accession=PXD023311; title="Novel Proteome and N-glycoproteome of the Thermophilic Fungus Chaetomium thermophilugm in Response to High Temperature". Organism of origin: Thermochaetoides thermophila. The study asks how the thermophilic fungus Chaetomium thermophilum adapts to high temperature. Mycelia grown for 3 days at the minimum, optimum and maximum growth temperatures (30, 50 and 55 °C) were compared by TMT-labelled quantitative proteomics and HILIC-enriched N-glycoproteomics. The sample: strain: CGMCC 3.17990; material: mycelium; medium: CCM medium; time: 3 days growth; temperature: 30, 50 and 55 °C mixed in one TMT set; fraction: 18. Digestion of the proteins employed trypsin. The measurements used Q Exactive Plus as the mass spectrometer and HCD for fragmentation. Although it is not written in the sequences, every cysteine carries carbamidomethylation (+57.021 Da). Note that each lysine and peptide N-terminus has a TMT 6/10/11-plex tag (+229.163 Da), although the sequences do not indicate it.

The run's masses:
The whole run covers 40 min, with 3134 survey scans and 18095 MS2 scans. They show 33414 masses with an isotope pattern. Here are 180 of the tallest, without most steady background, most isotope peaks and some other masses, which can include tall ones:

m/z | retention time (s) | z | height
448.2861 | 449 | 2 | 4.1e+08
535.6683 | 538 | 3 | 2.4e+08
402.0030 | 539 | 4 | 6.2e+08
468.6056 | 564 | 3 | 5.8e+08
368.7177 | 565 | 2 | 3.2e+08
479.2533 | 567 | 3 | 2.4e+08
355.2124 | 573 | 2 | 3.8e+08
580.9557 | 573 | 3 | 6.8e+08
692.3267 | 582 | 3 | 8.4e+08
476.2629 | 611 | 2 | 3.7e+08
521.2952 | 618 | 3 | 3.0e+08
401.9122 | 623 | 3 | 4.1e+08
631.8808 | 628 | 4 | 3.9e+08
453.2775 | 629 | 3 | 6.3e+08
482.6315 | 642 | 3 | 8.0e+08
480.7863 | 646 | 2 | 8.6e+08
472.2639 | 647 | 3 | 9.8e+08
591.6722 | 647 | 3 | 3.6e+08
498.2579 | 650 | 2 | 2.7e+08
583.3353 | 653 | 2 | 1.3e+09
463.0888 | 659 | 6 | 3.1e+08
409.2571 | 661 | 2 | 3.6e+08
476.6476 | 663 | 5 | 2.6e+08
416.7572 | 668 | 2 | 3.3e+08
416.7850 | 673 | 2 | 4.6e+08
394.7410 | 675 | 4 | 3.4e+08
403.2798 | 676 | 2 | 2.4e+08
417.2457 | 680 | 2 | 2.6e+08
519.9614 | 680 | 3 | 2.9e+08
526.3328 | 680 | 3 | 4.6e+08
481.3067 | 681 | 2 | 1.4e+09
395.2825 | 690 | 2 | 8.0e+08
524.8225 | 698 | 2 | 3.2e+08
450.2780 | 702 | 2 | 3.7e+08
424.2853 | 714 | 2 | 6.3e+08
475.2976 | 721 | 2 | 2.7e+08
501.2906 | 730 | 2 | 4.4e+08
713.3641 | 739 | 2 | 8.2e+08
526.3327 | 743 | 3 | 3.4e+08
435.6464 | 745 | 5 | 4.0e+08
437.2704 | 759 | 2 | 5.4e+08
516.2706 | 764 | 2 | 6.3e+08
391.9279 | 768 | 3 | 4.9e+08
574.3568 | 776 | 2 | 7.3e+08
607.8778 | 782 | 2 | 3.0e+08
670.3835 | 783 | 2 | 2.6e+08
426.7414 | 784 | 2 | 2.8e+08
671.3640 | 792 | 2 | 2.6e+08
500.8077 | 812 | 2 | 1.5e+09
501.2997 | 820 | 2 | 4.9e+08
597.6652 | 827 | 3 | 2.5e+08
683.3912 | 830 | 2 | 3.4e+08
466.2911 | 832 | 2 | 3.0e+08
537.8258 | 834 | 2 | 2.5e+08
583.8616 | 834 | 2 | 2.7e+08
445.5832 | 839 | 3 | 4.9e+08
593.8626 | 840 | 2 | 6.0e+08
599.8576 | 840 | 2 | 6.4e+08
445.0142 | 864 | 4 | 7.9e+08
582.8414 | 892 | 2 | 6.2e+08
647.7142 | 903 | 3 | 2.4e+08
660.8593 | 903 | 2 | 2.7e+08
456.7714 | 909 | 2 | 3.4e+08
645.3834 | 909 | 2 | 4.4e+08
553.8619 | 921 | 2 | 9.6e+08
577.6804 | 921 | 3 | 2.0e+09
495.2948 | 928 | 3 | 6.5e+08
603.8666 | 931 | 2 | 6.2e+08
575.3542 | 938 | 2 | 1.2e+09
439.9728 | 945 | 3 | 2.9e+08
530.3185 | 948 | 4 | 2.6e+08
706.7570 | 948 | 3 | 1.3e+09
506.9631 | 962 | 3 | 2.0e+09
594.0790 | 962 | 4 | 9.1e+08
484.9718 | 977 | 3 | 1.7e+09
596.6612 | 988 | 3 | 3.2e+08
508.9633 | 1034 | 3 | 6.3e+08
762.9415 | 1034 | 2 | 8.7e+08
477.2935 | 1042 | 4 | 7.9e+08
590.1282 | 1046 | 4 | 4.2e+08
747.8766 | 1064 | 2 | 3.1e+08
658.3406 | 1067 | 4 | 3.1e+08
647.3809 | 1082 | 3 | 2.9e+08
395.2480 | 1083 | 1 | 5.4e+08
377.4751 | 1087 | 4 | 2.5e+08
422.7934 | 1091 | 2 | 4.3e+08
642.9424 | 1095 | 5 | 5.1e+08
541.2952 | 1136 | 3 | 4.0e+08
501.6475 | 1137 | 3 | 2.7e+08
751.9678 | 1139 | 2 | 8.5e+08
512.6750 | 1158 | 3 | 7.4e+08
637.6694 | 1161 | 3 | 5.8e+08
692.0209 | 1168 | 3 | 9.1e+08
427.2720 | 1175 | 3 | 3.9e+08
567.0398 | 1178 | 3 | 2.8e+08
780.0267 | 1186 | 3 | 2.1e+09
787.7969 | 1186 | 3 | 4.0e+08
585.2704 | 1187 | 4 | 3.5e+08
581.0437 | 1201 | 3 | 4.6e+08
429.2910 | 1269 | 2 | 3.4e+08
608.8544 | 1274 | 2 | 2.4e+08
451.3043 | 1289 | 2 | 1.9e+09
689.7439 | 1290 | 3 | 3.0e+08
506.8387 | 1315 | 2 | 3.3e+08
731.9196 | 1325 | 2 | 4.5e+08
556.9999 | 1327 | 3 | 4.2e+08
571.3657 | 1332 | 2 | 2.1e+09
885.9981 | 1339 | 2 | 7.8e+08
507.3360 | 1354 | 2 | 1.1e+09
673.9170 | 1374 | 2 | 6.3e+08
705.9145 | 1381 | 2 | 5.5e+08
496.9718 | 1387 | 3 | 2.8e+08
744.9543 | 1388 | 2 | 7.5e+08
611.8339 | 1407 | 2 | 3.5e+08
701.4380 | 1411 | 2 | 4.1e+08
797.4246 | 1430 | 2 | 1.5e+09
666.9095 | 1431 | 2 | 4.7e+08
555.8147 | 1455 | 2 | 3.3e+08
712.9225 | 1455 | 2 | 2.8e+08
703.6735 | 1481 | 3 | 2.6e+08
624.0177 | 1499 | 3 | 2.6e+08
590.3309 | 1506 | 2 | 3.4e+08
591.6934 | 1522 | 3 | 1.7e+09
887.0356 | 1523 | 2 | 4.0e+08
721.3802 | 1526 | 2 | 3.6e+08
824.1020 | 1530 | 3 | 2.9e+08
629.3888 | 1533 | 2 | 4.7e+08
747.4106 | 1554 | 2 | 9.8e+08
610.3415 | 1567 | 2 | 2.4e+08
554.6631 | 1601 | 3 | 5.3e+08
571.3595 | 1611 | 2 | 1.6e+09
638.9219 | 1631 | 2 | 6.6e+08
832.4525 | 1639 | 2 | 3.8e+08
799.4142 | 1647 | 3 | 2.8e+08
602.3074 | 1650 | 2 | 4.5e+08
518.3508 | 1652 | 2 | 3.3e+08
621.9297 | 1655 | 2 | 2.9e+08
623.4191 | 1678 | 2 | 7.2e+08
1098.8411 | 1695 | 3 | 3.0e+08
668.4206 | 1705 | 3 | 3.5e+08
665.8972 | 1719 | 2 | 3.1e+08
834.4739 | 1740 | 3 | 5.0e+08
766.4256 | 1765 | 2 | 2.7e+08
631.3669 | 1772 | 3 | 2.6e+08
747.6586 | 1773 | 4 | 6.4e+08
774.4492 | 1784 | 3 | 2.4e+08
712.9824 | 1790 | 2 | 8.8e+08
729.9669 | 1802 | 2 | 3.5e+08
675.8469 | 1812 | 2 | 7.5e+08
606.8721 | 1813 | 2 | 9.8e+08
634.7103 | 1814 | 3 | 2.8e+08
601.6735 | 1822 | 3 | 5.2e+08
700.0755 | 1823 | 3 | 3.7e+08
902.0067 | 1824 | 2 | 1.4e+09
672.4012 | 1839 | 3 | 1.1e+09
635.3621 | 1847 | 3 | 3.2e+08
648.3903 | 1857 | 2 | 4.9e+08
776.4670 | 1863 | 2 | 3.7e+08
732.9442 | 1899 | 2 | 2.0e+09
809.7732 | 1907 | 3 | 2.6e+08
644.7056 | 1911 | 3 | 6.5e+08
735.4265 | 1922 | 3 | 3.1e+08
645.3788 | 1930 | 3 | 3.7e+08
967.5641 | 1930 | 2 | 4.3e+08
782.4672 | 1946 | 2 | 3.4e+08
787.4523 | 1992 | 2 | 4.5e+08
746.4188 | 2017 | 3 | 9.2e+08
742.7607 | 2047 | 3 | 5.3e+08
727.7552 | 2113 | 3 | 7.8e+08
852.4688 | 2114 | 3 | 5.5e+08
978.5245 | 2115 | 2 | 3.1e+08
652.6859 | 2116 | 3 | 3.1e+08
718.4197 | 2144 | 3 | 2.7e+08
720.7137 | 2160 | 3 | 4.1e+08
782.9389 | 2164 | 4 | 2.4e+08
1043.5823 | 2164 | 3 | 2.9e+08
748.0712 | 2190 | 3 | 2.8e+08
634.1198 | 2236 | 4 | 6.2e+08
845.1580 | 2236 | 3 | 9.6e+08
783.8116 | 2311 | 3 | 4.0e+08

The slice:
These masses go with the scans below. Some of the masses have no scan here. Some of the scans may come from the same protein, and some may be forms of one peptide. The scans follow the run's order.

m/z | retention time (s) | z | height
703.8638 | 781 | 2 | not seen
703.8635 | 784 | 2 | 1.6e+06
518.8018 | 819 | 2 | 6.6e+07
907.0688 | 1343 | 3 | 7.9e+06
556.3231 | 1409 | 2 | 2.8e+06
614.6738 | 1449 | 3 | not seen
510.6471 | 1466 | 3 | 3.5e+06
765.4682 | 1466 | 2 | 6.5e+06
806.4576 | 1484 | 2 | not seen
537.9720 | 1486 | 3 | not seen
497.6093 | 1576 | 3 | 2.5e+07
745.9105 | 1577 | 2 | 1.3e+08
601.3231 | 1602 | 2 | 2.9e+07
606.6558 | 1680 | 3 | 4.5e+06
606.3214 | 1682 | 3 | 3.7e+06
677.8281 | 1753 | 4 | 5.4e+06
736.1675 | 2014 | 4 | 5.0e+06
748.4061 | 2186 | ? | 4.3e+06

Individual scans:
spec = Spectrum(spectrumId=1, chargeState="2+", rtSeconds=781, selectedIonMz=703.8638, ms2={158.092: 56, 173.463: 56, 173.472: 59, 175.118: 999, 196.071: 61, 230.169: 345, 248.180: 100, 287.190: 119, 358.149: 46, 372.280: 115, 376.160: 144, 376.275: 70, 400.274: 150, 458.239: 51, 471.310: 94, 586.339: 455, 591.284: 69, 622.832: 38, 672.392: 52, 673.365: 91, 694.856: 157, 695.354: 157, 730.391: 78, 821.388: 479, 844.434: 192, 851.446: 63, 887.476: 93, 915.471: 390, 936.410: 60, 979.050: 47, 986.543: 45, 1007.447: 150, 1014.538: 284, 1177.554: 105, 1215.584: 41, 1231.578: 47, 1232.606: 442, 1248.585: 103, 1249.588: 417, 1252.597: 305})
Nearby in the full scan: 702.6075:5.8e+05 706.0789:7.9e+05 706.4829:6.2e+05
Candidate: GIADSGNAVW[Dioxidation]R
Reliability: high
Close rivals: nothing close
Fragment assignments:
mz,ion
175.118,y1
821.388,y7
936.410,y8
1007.447,y9
287.190,b1
400.274,b2
471.310,b3
586.339,b4
673.365,b5
730.391,b6
844.434,b7
915.471,b8
1014.538,b9
1232.606,b10
158.092,y1-NH3
376.160,y2-NH3
1215.584,b10-NH3
372.280,a2
887.476,a8
986.543,a9
694.856,parent-H2O(2+)
695.354,parent-NH3(2+)
230.169,intact tag

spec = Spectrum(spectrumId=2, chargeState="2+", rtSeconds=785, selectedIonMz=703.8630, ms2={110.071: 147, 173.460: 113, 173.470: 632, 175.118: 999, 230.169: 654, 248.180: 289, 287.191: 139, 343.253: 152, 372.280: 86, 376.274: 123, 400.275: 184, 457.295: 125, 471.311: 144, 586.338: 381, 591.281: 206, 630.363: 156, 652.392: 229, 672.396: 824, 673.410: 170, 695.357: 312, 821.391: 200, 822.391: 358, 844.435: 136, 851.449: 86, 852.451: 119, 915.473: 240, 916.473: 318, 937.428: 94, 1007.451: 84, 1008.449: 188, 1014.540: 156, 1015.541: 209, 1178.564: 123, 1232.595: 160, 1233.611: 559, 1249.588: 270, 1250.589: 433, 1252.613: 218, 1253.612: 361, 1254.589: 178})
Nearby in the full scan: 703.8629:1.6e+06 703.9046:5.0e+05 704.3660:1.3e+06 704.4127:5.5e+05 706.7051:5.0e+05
The same precursor as scan 1 and at about the same time. The peaks in common include that scan's b3, b4, b7, b8, b9, y1, y7 and y9.
Candidate: GIADSGNAVW[Dioxidation]R
Reliability: high
Close rivals: nothing close
Fragment assignments:
mz,ion
175.118,y1
821.391,y7
1007.451,y9
287.191,b1
400.275,b2
471.311,b3
586.338,b4
844.435,b7
915.473,b8
1014.540,b9
372.280,a2
695.357,parent-NH3(2+)
230.169,intact tag

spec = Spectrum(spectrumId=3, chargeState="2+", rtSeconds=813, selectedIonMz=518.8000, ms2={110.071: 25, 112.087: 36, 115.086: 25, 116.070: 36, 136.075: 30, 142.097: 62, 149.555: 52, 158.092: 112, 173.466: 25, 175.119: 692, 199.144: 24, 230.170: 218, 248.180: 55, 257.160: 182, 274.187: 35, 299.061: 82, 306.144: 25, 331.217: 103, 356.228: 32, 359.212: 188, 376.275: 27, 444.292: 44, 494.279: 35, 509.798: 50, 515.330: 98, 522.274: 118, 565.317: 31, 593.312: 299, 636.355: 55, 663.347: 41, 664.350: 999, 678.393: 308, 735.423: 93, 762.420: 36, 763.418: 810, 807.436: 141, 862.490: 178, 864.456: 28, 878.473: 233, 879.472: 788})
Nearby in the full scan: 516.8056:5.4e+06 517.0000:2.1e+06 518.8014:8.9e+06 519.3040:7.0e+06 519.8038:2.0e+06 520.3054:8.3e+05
Candidate: EYAAVVR
Reliability: very high
Close rivals: nothing close
Fragment assignments:
mz,ion
175.119,y1
274.187,y2
444.292,y4
515.330,y5
678.393,y6
359.212,b1
522.274,b2
593.312,b3
664.350,b4
763.418,b5
862.490,b6
158.092,y1-NH3
257.160,y2-NH3
356.228,y3-NH3
331.217,a1
494.279,a2
565.317,a3
636.355,a4
735.423,a5
509.798,parent-H2O(2+)
199.144,int VV
306.144,int YAA
112.087,immonium R-NH3
136.075,immonium Y
230.170,intact tag

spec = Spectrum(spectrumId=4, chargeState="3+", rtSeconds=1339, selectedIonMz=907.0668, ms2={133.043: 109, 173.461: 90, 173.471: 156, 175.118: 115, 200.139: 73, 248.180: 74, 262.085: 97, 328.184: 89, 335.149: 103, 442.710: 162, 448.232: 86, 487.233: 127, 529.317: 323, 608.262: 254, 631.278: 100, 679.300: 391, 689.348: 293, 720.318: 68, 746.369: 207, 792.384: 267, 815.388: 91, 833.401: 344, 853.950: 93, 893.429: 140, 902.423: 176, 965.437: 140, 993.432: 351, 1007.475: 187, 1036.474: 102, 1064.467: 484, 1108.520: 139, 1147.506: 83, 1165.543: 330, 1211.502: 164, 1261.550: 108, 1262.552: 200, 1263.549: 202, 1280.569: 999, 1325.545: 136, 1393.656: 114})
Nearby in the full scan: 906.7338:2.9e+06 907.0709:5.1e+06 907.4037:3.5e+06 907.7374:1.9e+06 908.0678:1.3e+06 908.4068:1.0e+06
Candidate: EGICGSCAM[Oxidation]NIN[Deamidated]GTNTLACLCR isolated at M+1
Reliability: high
Close rivals: nothing close
Fragment assignments:
mz,ion
175.118,y1
335.149,y2
448.232,y3
608.262,y4
679.300,y5
792.384,y6
893.429,y7
1007.475,y8
1108.520,y9
1165.543,y10
1280.569,y11
1393.656,y12
529.317,b3
689.348,b4
746.369,b5
833.401,b6
993.432,b7
1064.467,b8
1211.502,b9
1325.545,b10
1262.552,y11-H2O
1263.549,y11-NH3
815.388,b6-H2O
1147.506,b9-CH4SO
1261.550,b10-CH4SO
965.437,a7
1036.474,a8
262.085,int M[Oxidation]N
133.043,immonium C(cam)

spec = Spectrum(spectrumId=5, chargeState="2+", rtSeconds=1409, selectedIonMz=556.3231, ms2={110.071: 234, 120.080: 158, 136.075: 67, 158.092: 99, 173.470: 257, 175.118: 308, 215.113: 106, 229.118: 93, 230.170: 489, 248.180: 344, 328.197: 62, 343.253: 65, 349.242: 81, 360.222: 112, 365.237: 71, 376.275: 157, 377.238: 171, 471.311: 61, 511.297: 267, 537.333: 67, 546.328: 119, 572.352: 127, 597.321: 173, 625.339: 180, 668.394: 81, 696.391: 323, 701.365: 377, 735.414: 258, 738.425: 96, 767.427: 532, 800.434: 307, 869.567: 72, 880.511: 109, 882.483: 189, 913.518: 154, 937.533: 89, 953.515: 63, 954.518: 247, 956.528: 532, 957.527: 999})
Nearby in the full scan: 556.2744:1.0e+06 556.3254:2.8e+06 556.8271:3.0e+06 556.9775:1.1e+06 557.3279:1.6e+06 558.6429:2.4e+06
Candidate: FYGVAIGR
Reliability: very high
Close rivals: nothing close
Fragment assignments:
mz,ion
175.118,y1
572.352,y6
735.414,y7
377.238,b1
597.321,b3
696.391,b4
767.427,b5
880.511,b6
937.533,b7
158.092,y1-NH3
215.113,y2-NH3
328.197,y3-NH3
349.242,a1
668.394,a4
120.080,immonium F
136.075,immonium Y
230.170,intact tag

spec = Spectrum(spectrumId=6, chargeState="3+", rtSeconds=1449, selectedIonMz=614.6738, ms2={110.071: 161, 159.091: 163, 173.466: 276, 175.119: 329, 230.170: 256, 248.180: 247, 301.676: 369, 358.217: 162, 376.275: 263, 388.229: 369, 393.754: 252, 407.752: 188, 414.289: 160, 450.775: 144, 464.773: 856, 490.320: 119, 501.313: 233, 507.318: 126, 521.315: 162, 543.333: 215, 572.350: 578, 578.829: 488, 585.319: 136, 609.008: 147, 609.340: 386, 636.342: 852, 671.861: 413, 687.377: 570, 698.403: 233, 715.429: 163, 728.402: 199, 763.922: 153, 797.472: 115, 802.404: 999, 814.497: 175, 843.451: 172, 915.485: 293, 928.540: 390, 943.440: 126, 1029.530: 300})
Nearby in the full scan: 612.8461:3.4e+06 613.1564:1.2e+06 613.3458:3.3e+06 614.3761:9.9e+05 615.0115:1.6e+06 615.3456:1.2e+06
Candidate: unidentified

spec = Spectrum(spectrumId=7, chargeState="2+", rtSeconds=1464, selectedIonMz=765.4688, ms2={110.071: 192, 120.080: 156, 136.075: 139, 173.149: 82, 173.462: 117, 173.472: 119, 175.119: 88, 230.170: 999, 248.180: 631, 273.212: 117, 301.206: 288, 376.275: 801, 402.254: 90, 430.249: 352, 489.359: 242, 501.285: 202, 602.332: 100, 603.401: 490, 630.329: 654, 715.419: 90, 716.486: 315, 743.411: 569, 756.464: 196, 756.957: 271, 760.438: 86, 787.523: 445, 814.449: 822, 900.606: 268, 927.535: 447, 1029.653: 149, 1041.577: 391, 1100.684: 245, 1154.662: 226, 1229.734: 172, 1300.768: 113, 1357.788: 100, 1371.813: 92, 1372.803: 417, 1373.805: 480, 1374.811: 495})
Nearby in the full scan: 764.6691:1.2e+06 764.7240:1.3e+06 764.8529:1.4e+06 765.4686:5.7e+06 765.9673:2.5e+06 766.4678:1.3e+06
Candidate: AEAELAINIK
Reliability: very high
Close rivals: nothing close
Fragment assignments:
mz,ion
376.275,y1
489.359,y2
603.401,y3
716.486,y4
787.523,y5
900.606,y6
1029.653,y7
1100.684,y8
1229.734,y9
301.206,b1
430.249,b2
501.285,b3
630.329,b4
743.411,b5
814.449,b6
927.535,b7
1041.577,b8
1154.662,b9
273.212,a1
402.254,a2
602.332,a4
715.419,a5
756.464,parent-H2O(2+)
756.957,parent-NH3(2+)
230.170,intact tag

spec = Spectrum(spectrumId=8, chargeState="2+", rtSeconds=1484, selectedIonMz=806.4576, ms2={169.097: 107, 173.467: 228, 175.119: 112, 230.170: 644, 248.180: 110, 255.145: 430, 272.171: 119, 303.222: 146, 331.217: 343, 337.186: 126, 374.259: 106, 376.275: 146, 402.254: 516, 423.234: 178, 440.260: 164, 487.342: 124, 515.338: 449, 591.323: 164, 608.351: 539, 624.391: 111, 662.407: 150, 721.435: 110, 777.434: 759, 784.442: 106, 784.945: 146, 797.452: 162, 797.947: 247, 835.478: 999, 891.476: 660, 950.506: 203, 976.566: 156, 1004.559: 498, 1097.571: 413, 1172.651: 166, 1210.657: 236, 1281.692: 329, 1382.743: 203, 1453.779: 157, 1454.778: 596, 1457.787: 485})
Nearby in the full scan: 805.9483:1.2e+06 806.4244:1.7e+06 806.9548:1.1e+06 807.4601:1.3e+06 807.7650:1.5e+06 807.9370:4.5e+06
Candidate: TAIFDNIPAPAPR
Reliability: very high
Close rivals: nothing close
Fragment assignments:
mz,ion
175.119,y1
272.171,y2
440.260,y4
608.351,y6
721.435,y7
835.478,y8
950.506,y9
1097.571,y10
1210.657,y11
1281.692,y12
331.217,b1
402.254,b2
515.338,b3
662.407,b4
777.434,b5
891.476,b6
1004.559,b7
1172.651,b9
255.145,y2-NH3
423.234,y4-NH3
591.323,y6-NH3
303.222,a1
374.259,a2
487.342,a3
976.566,a7
797.452,parent-H2O(2+)
797.947,parent-NH3(2+)
169.097,int PA
337.186,int PAPA
230.170,intact tag

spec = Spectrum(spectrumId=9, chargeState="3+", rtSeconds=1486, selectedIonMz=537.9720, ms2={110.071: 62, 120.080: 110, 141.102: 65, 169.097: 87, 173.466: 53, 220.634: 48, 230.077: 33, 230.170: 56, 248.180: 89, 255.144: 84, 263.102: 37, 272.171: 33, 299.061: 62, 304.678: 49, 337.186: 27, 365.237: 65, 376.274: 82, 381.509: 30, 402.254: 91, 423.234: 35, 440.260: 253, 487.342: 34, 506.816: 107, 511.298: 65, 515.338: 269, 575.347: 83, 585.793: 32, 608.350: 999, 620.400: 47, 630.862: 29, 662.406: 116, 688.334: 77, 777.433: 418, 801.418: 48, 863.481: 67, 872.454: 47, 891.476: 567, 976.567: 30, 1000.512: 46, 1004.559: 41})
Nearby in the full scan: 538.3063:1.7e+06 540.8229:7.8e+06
The same neutral mass as scan 8, in a different charge state and at about the same time. The peaks in common include scan 8's b3, b4, b5, b6, b7, y2, y4 and y6.
Candidate: TAIFDNIPAPAPR
Reliability: very high
Close rivals: nothing close
Fragment assignments:
mz,ion
272.171,y2
440.260,y4
220.634,y4(2+)
511.298,y5
608.350,y6
304.678,y6(2+)
402.254,b2
515.338,b3
662.406,b4
777.433,b5
891.476,b6
1004.559,b7
255.144,y2-NH3
423.234,y4-NH3
487.342,a3
863.481,a6
976.567,a7
141.102,int PA-CO
169.097,int PA
230.077,int DN
263.102,int FD
337.186,int PAPA
120.080,immonium F
230.170,intact tag

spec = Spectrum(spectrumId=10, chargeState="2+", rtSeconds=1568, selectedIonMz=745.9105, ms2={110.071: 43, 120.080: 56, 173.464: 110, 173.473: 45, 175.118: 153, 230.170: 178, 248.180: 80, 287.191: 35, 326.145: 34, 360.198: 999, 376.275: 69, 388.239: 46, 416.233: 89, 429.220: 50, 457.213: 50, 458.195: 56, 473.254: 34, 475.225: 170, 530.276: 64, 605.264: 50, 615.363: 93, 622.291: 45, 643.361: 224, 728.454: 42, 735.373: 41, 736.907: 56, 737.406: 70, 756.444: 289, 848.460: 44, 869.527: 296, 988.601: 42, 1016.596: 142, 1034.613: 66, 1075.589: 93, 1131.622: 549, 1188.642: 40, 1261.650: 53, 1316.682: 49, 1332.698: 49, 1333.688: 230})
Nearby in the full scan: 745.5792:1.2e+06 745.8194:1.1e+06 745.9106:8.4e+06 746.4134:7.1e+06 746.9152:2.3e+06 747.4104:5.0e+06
Candidate: GEGGILLFN[Deamidated]GQR
Reliability: very high
Close rivals: nothing close
Fragment assignments:
mz,ion
175.118,y1
360.198,y3
475.225,y4
622.291,y5
735.373,y6
848.460,y7
1075.589,y10
287.191,b1
416.233,b2
473.254,b3
530.276,b4
643.361,b5
756.444,b6
869.527,b7
1016.596,b8
1131.622,b9
1188.642,b10
457.213,y4-H2O
458.195,y4-NH3
605.264,y5-NH3
388.239,a2
615.363,a5
988.601,a8
736.907,parent-H2O(2+)
120.080,immonium F
230.170,intact tag
737.406,parent-H2O(2+)+i

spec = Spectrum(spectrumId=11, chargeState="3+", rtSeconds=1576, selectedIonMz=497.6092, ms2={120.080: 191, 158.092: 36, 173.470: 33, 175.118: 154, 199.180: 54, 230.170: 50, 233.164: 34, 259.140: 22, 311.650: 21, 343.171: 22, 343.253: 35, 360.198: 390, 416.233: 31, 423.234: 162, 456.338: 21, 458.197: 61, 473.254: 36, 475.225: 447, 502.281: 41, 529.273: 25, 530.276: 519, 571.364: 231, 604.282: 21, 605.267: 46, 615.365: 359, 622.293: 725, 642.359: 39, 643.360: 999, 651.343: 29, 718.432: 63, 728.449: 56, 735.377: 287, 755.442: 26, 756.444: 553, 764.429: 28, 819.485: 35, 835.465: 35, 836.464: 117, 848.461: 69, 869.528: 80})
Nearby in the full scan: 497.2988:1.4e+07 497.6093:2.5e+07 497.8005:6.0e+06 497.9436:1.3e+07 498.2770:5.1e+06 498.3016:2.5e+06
Same neutral mass as scan 10, at another charge and at about the same time. Shared peaks include scan 10's b6, b7, y1, y3, y4, y5, y6 and y7.
Candidate: GEGGILLFN[Deamidated]GQR
Reliability: very high
Close rivals: nothing close
Fragment assignments:
mz,ion
175.118,y1
360.198,y3
475.225,y4
622.293,y5
311.650,y5(2+)
735.377,y6
848.461,y7
416.233,b2
473.254,b3
530.276,b4
643.360,b5
756.444,b6
869.528,b7
158.092,y1-NH3
343.171,y3-NH3
458.197,y4-NH3
605.267,y5-NH3
502.281,a4
615.365,a5
728.449,a6
120.080,immonium F
230.170,intact tag

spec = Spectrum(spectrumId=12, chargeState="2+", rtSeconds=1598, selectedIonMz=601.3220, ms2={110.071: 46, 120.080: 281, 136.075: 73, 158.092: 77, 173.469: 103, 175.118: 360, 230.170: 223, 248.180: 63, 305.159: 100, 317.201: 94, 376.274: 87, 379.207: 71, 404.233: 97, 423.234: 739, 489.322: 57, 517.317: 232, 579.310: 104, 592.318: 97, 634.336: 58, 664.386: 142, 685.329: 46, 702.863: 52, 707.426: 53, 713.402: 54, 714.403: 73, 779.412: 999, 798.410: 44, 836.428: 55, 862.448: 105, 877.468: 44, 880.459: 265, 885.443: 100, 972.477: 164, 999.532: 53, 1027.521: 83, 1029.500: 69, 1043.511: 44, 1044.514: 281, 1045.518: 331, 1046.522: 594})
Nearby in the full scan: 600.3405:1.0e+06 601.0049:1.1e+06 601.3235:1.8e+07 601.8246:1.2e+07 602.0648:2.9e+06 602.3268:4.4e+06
Candidate: SSLFDTFR
Reliability: very high
Close rivals: nothing close
Fragment assignments:
mz,ion
175.118,y1
423.234,y3
685.329,y5
798.410,y6
885.443,y7
317.201,b1
404.233,b2
517.317,b3
664.386,b4
779.412,b5
880.459,b6
1027.521,b7
158.092,y1-NH3
305.159,y2-NH3
862.448,b6-H2O
489.322,a3
999.532,a7
592.318,parent-H2O(2+)
120.080,immonium F
230.170,intact tag

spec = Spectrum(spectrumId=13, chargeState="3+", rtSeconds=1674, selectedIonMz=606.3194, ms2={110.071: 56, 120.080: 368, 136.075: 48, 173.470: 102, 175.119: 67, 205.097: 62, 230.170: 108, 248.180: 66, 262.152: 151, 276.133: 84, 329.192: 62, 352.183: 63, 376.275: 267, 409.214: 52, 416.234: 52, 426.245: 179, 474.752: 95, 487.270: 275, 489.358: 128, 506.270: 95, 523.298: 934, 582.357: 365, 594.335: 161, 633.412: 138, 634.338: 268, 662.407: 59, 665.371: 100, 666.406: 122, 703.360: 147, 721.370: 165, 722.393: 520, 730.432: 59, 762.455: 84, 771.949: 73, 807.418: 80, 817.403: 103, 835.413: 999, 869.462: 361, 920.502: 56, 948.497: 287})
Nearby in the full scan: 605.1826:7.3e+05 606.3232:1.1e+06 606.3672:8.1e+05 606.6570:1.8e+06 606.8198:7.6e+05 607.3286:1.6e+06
Candidate: DAAFSNIFGAAPPPGR
Reliability: very high
Close rivals: nothing close
Fragment assignments:
mz,ion
175.119,y1
329.192,y3
426.245,y4
523.298,y5
262.152,y5(2+)
594.335,y6
665.371,y7
722.393,y8
869.462,y9
416.234,b2
487.270,b3
634.338,b4
721.370,b5
835.413,b6
948.497,b7
409.214,y4-NH3
506.270,y5-NH3
703.360,b5-H2O
817.403,b6-H2O
807.418,a6
920.502,a7
205.097,int FG
276.133,int FGA
120.080,immonium F
230.170,intact tag

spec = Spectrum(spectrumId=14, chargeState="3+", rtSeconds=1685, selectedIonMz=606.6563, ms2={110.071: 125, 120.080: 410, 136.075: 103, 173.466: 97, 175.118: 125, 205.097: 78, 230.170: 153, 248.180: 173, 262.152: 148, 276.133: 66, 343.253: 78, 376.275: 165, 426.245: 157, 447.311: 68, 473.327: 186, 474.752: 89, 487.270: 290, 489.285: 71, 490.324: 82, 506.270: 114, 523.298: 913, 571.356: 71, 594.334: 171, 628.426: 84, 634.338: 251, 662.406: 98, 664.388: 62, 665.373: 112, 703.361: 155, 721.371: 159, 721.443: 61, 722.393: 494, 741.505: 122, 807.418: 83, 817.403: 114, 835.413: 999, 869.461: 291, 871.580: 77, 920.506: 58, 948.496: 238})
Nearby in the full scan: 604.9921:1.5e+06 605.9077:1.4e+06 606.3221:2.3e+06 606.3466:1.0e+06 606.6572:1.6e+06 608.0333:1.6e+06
Candidate: DAAFSNIFGAAPPPGR isolated at M+1
Reliability: very high
Close rivals: nothing close
Fragment assignments:
mz,ion
175.118,y1
426.245,y4
523.298,y5
262.152,y5(2+)
594.334,y6
665.373,y7
722.393,y8
869.461,y9
487.270,b3
634.338,b4
721.371,b5
835.413,b6
948.496,b7
506.270,y5-NH3
703.361,b5-H2O
817.403,b6-H2O
807.418,a6
920.506,a7
205.097,int FG
276.133,int FGA
120.080,immonium F
230.170,intact tag

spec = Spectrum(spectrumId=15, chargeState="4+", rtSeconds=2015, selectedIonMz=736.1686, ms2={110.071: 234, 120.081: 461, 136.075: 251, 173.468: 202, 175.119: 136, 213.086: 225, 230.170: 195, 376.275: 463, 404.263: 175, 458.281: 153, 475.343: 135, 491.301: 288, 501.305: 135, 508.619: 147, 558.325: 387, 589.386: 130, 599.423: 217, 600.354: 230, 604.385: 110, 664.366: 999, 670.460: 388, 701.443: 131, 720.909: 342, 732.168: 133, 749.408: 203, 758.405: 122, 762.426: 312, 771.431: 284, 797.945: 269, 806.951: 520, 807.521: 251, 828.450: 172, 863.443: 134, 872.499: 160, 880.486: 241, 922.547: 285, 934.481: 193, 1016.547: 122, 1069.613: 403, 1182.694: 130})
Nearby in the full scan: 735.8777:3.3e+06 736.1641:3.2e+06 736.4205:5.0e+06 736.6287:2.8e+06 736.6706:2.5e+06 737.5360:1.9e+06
Candidate: KSPTENPDITAFLFDHAVLLVR
Reliability: very high
Close rivals: nothing close
Fragment assignments:
mz,ion
175.119,y1
599.423,y5
670.460,y6
807.521,y7
404.263,y7(2+)
922.547,y8
1069.613,y9
1182.694,y10
501.305,b5(2+)
558.325,b6(2+)
664.366,b8(2+)
720.909,b9(2+)
771.431,b10(2+)
806.951,b11(2+)
880.486,b12(2+)
762.426,b10-H2O(2+)
797.945,b11-H2O(2+)
213.086,int PD
110.071,immonium H
120.081,immonium F
230.170,intact tag

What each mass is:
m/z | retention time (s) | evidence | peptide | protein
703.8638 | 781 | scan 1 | GIADSGNAVW[Dioxidation]R | Carbon-sulfur lyase-like protein (G0SDD3)
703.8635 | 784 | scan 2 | GIADSGNAVW[Dioxidation]R | Carbon-sulfur lyase-like protein (G0SDD3)
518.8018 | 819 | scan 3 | EYAAVVR | Fumarate reductase (G0SAV6)
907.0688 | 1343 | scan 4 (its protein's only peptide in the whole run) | EGICGSCAM[Oxidation]NIN[Deamidated]GTNTLACLCR isolated at M+1 | Succinate dehydrogenase [ubiquinone] iron-sulfur subunit, mitochondrial (G0SBU7) (rests on one peptide)
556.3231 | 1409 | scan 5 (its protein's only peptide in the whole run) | FYGVAIGR | Ribonuclease H (G0S9W0) (rests on one peptide)
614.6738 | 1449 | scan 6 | unlabelled | -
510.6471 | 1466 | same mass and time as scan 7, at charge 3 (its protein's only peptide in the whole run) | AEAELAINIK | Uncharacterized protein (G0S106) (rests on one peptide)
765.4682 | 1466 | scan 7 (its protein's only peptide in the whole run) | AEAELAINIK | Uncharacterized protein (G0S106) (rests on one peptide)
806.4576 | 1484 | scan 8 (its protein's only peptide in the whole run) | TAIFDNIPAPAPR | Putative phosphoinositide binding protein (G0S411) (rests on one peptide)
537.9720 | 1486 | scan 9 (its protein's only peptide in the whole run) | TAIFDNIPAPAPR | Putative phosphoinositide binding protein (G0S411) (rests on one peptide)
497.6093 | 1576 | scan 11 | GEGGILLFN[Deamidated]GQR | Fumarate reductase (G0SAV6)
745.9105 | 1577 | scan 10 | GEGGILLFN[Deamidated]GQR | Fumarate reductase (G0SAV6)
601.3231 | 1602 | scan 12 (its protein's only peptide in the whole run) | SSLFDTFR | 1,3-beta-glucanosyltransferase (G0S249) (rests on one peptide)
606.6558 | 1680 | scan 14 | DAAFSNIFGAAPPPGR isolated at M+1 | RHO1 GDP-GTP exchange protein 1-like protein (G0RZY6)
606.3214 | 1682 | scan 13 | DAAFSNIFGAAPPPGR | RHO1 GDP-GTP exchange protein 1-like protein (G0RZY6)
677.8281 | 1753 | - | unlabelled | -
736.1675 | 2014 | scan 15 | KSPTENPDITAFLFDHAVLLVR | RHO1 GDP-GTP exchange protein 1-like protein (G0RZY6)
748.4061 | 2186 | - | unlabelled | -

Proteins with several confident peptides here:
- Scans 3, 10 and 11: 2 peptides of Fumarate reductase (CTHT_0047930, G0SAV6, Chaetomium thermophilum). These scans cover residues 336-347 and 423-429 of its 541 residues.
- Scans 13, 14 and 15: 2 peptides of RHO1 GDP-GTP exchange protein 1-like protein (CTHT_0008080, G0RZY6, Chaetomium thermophilum). These scans cover residues 31-46 and 808-829 of its 1306 residues.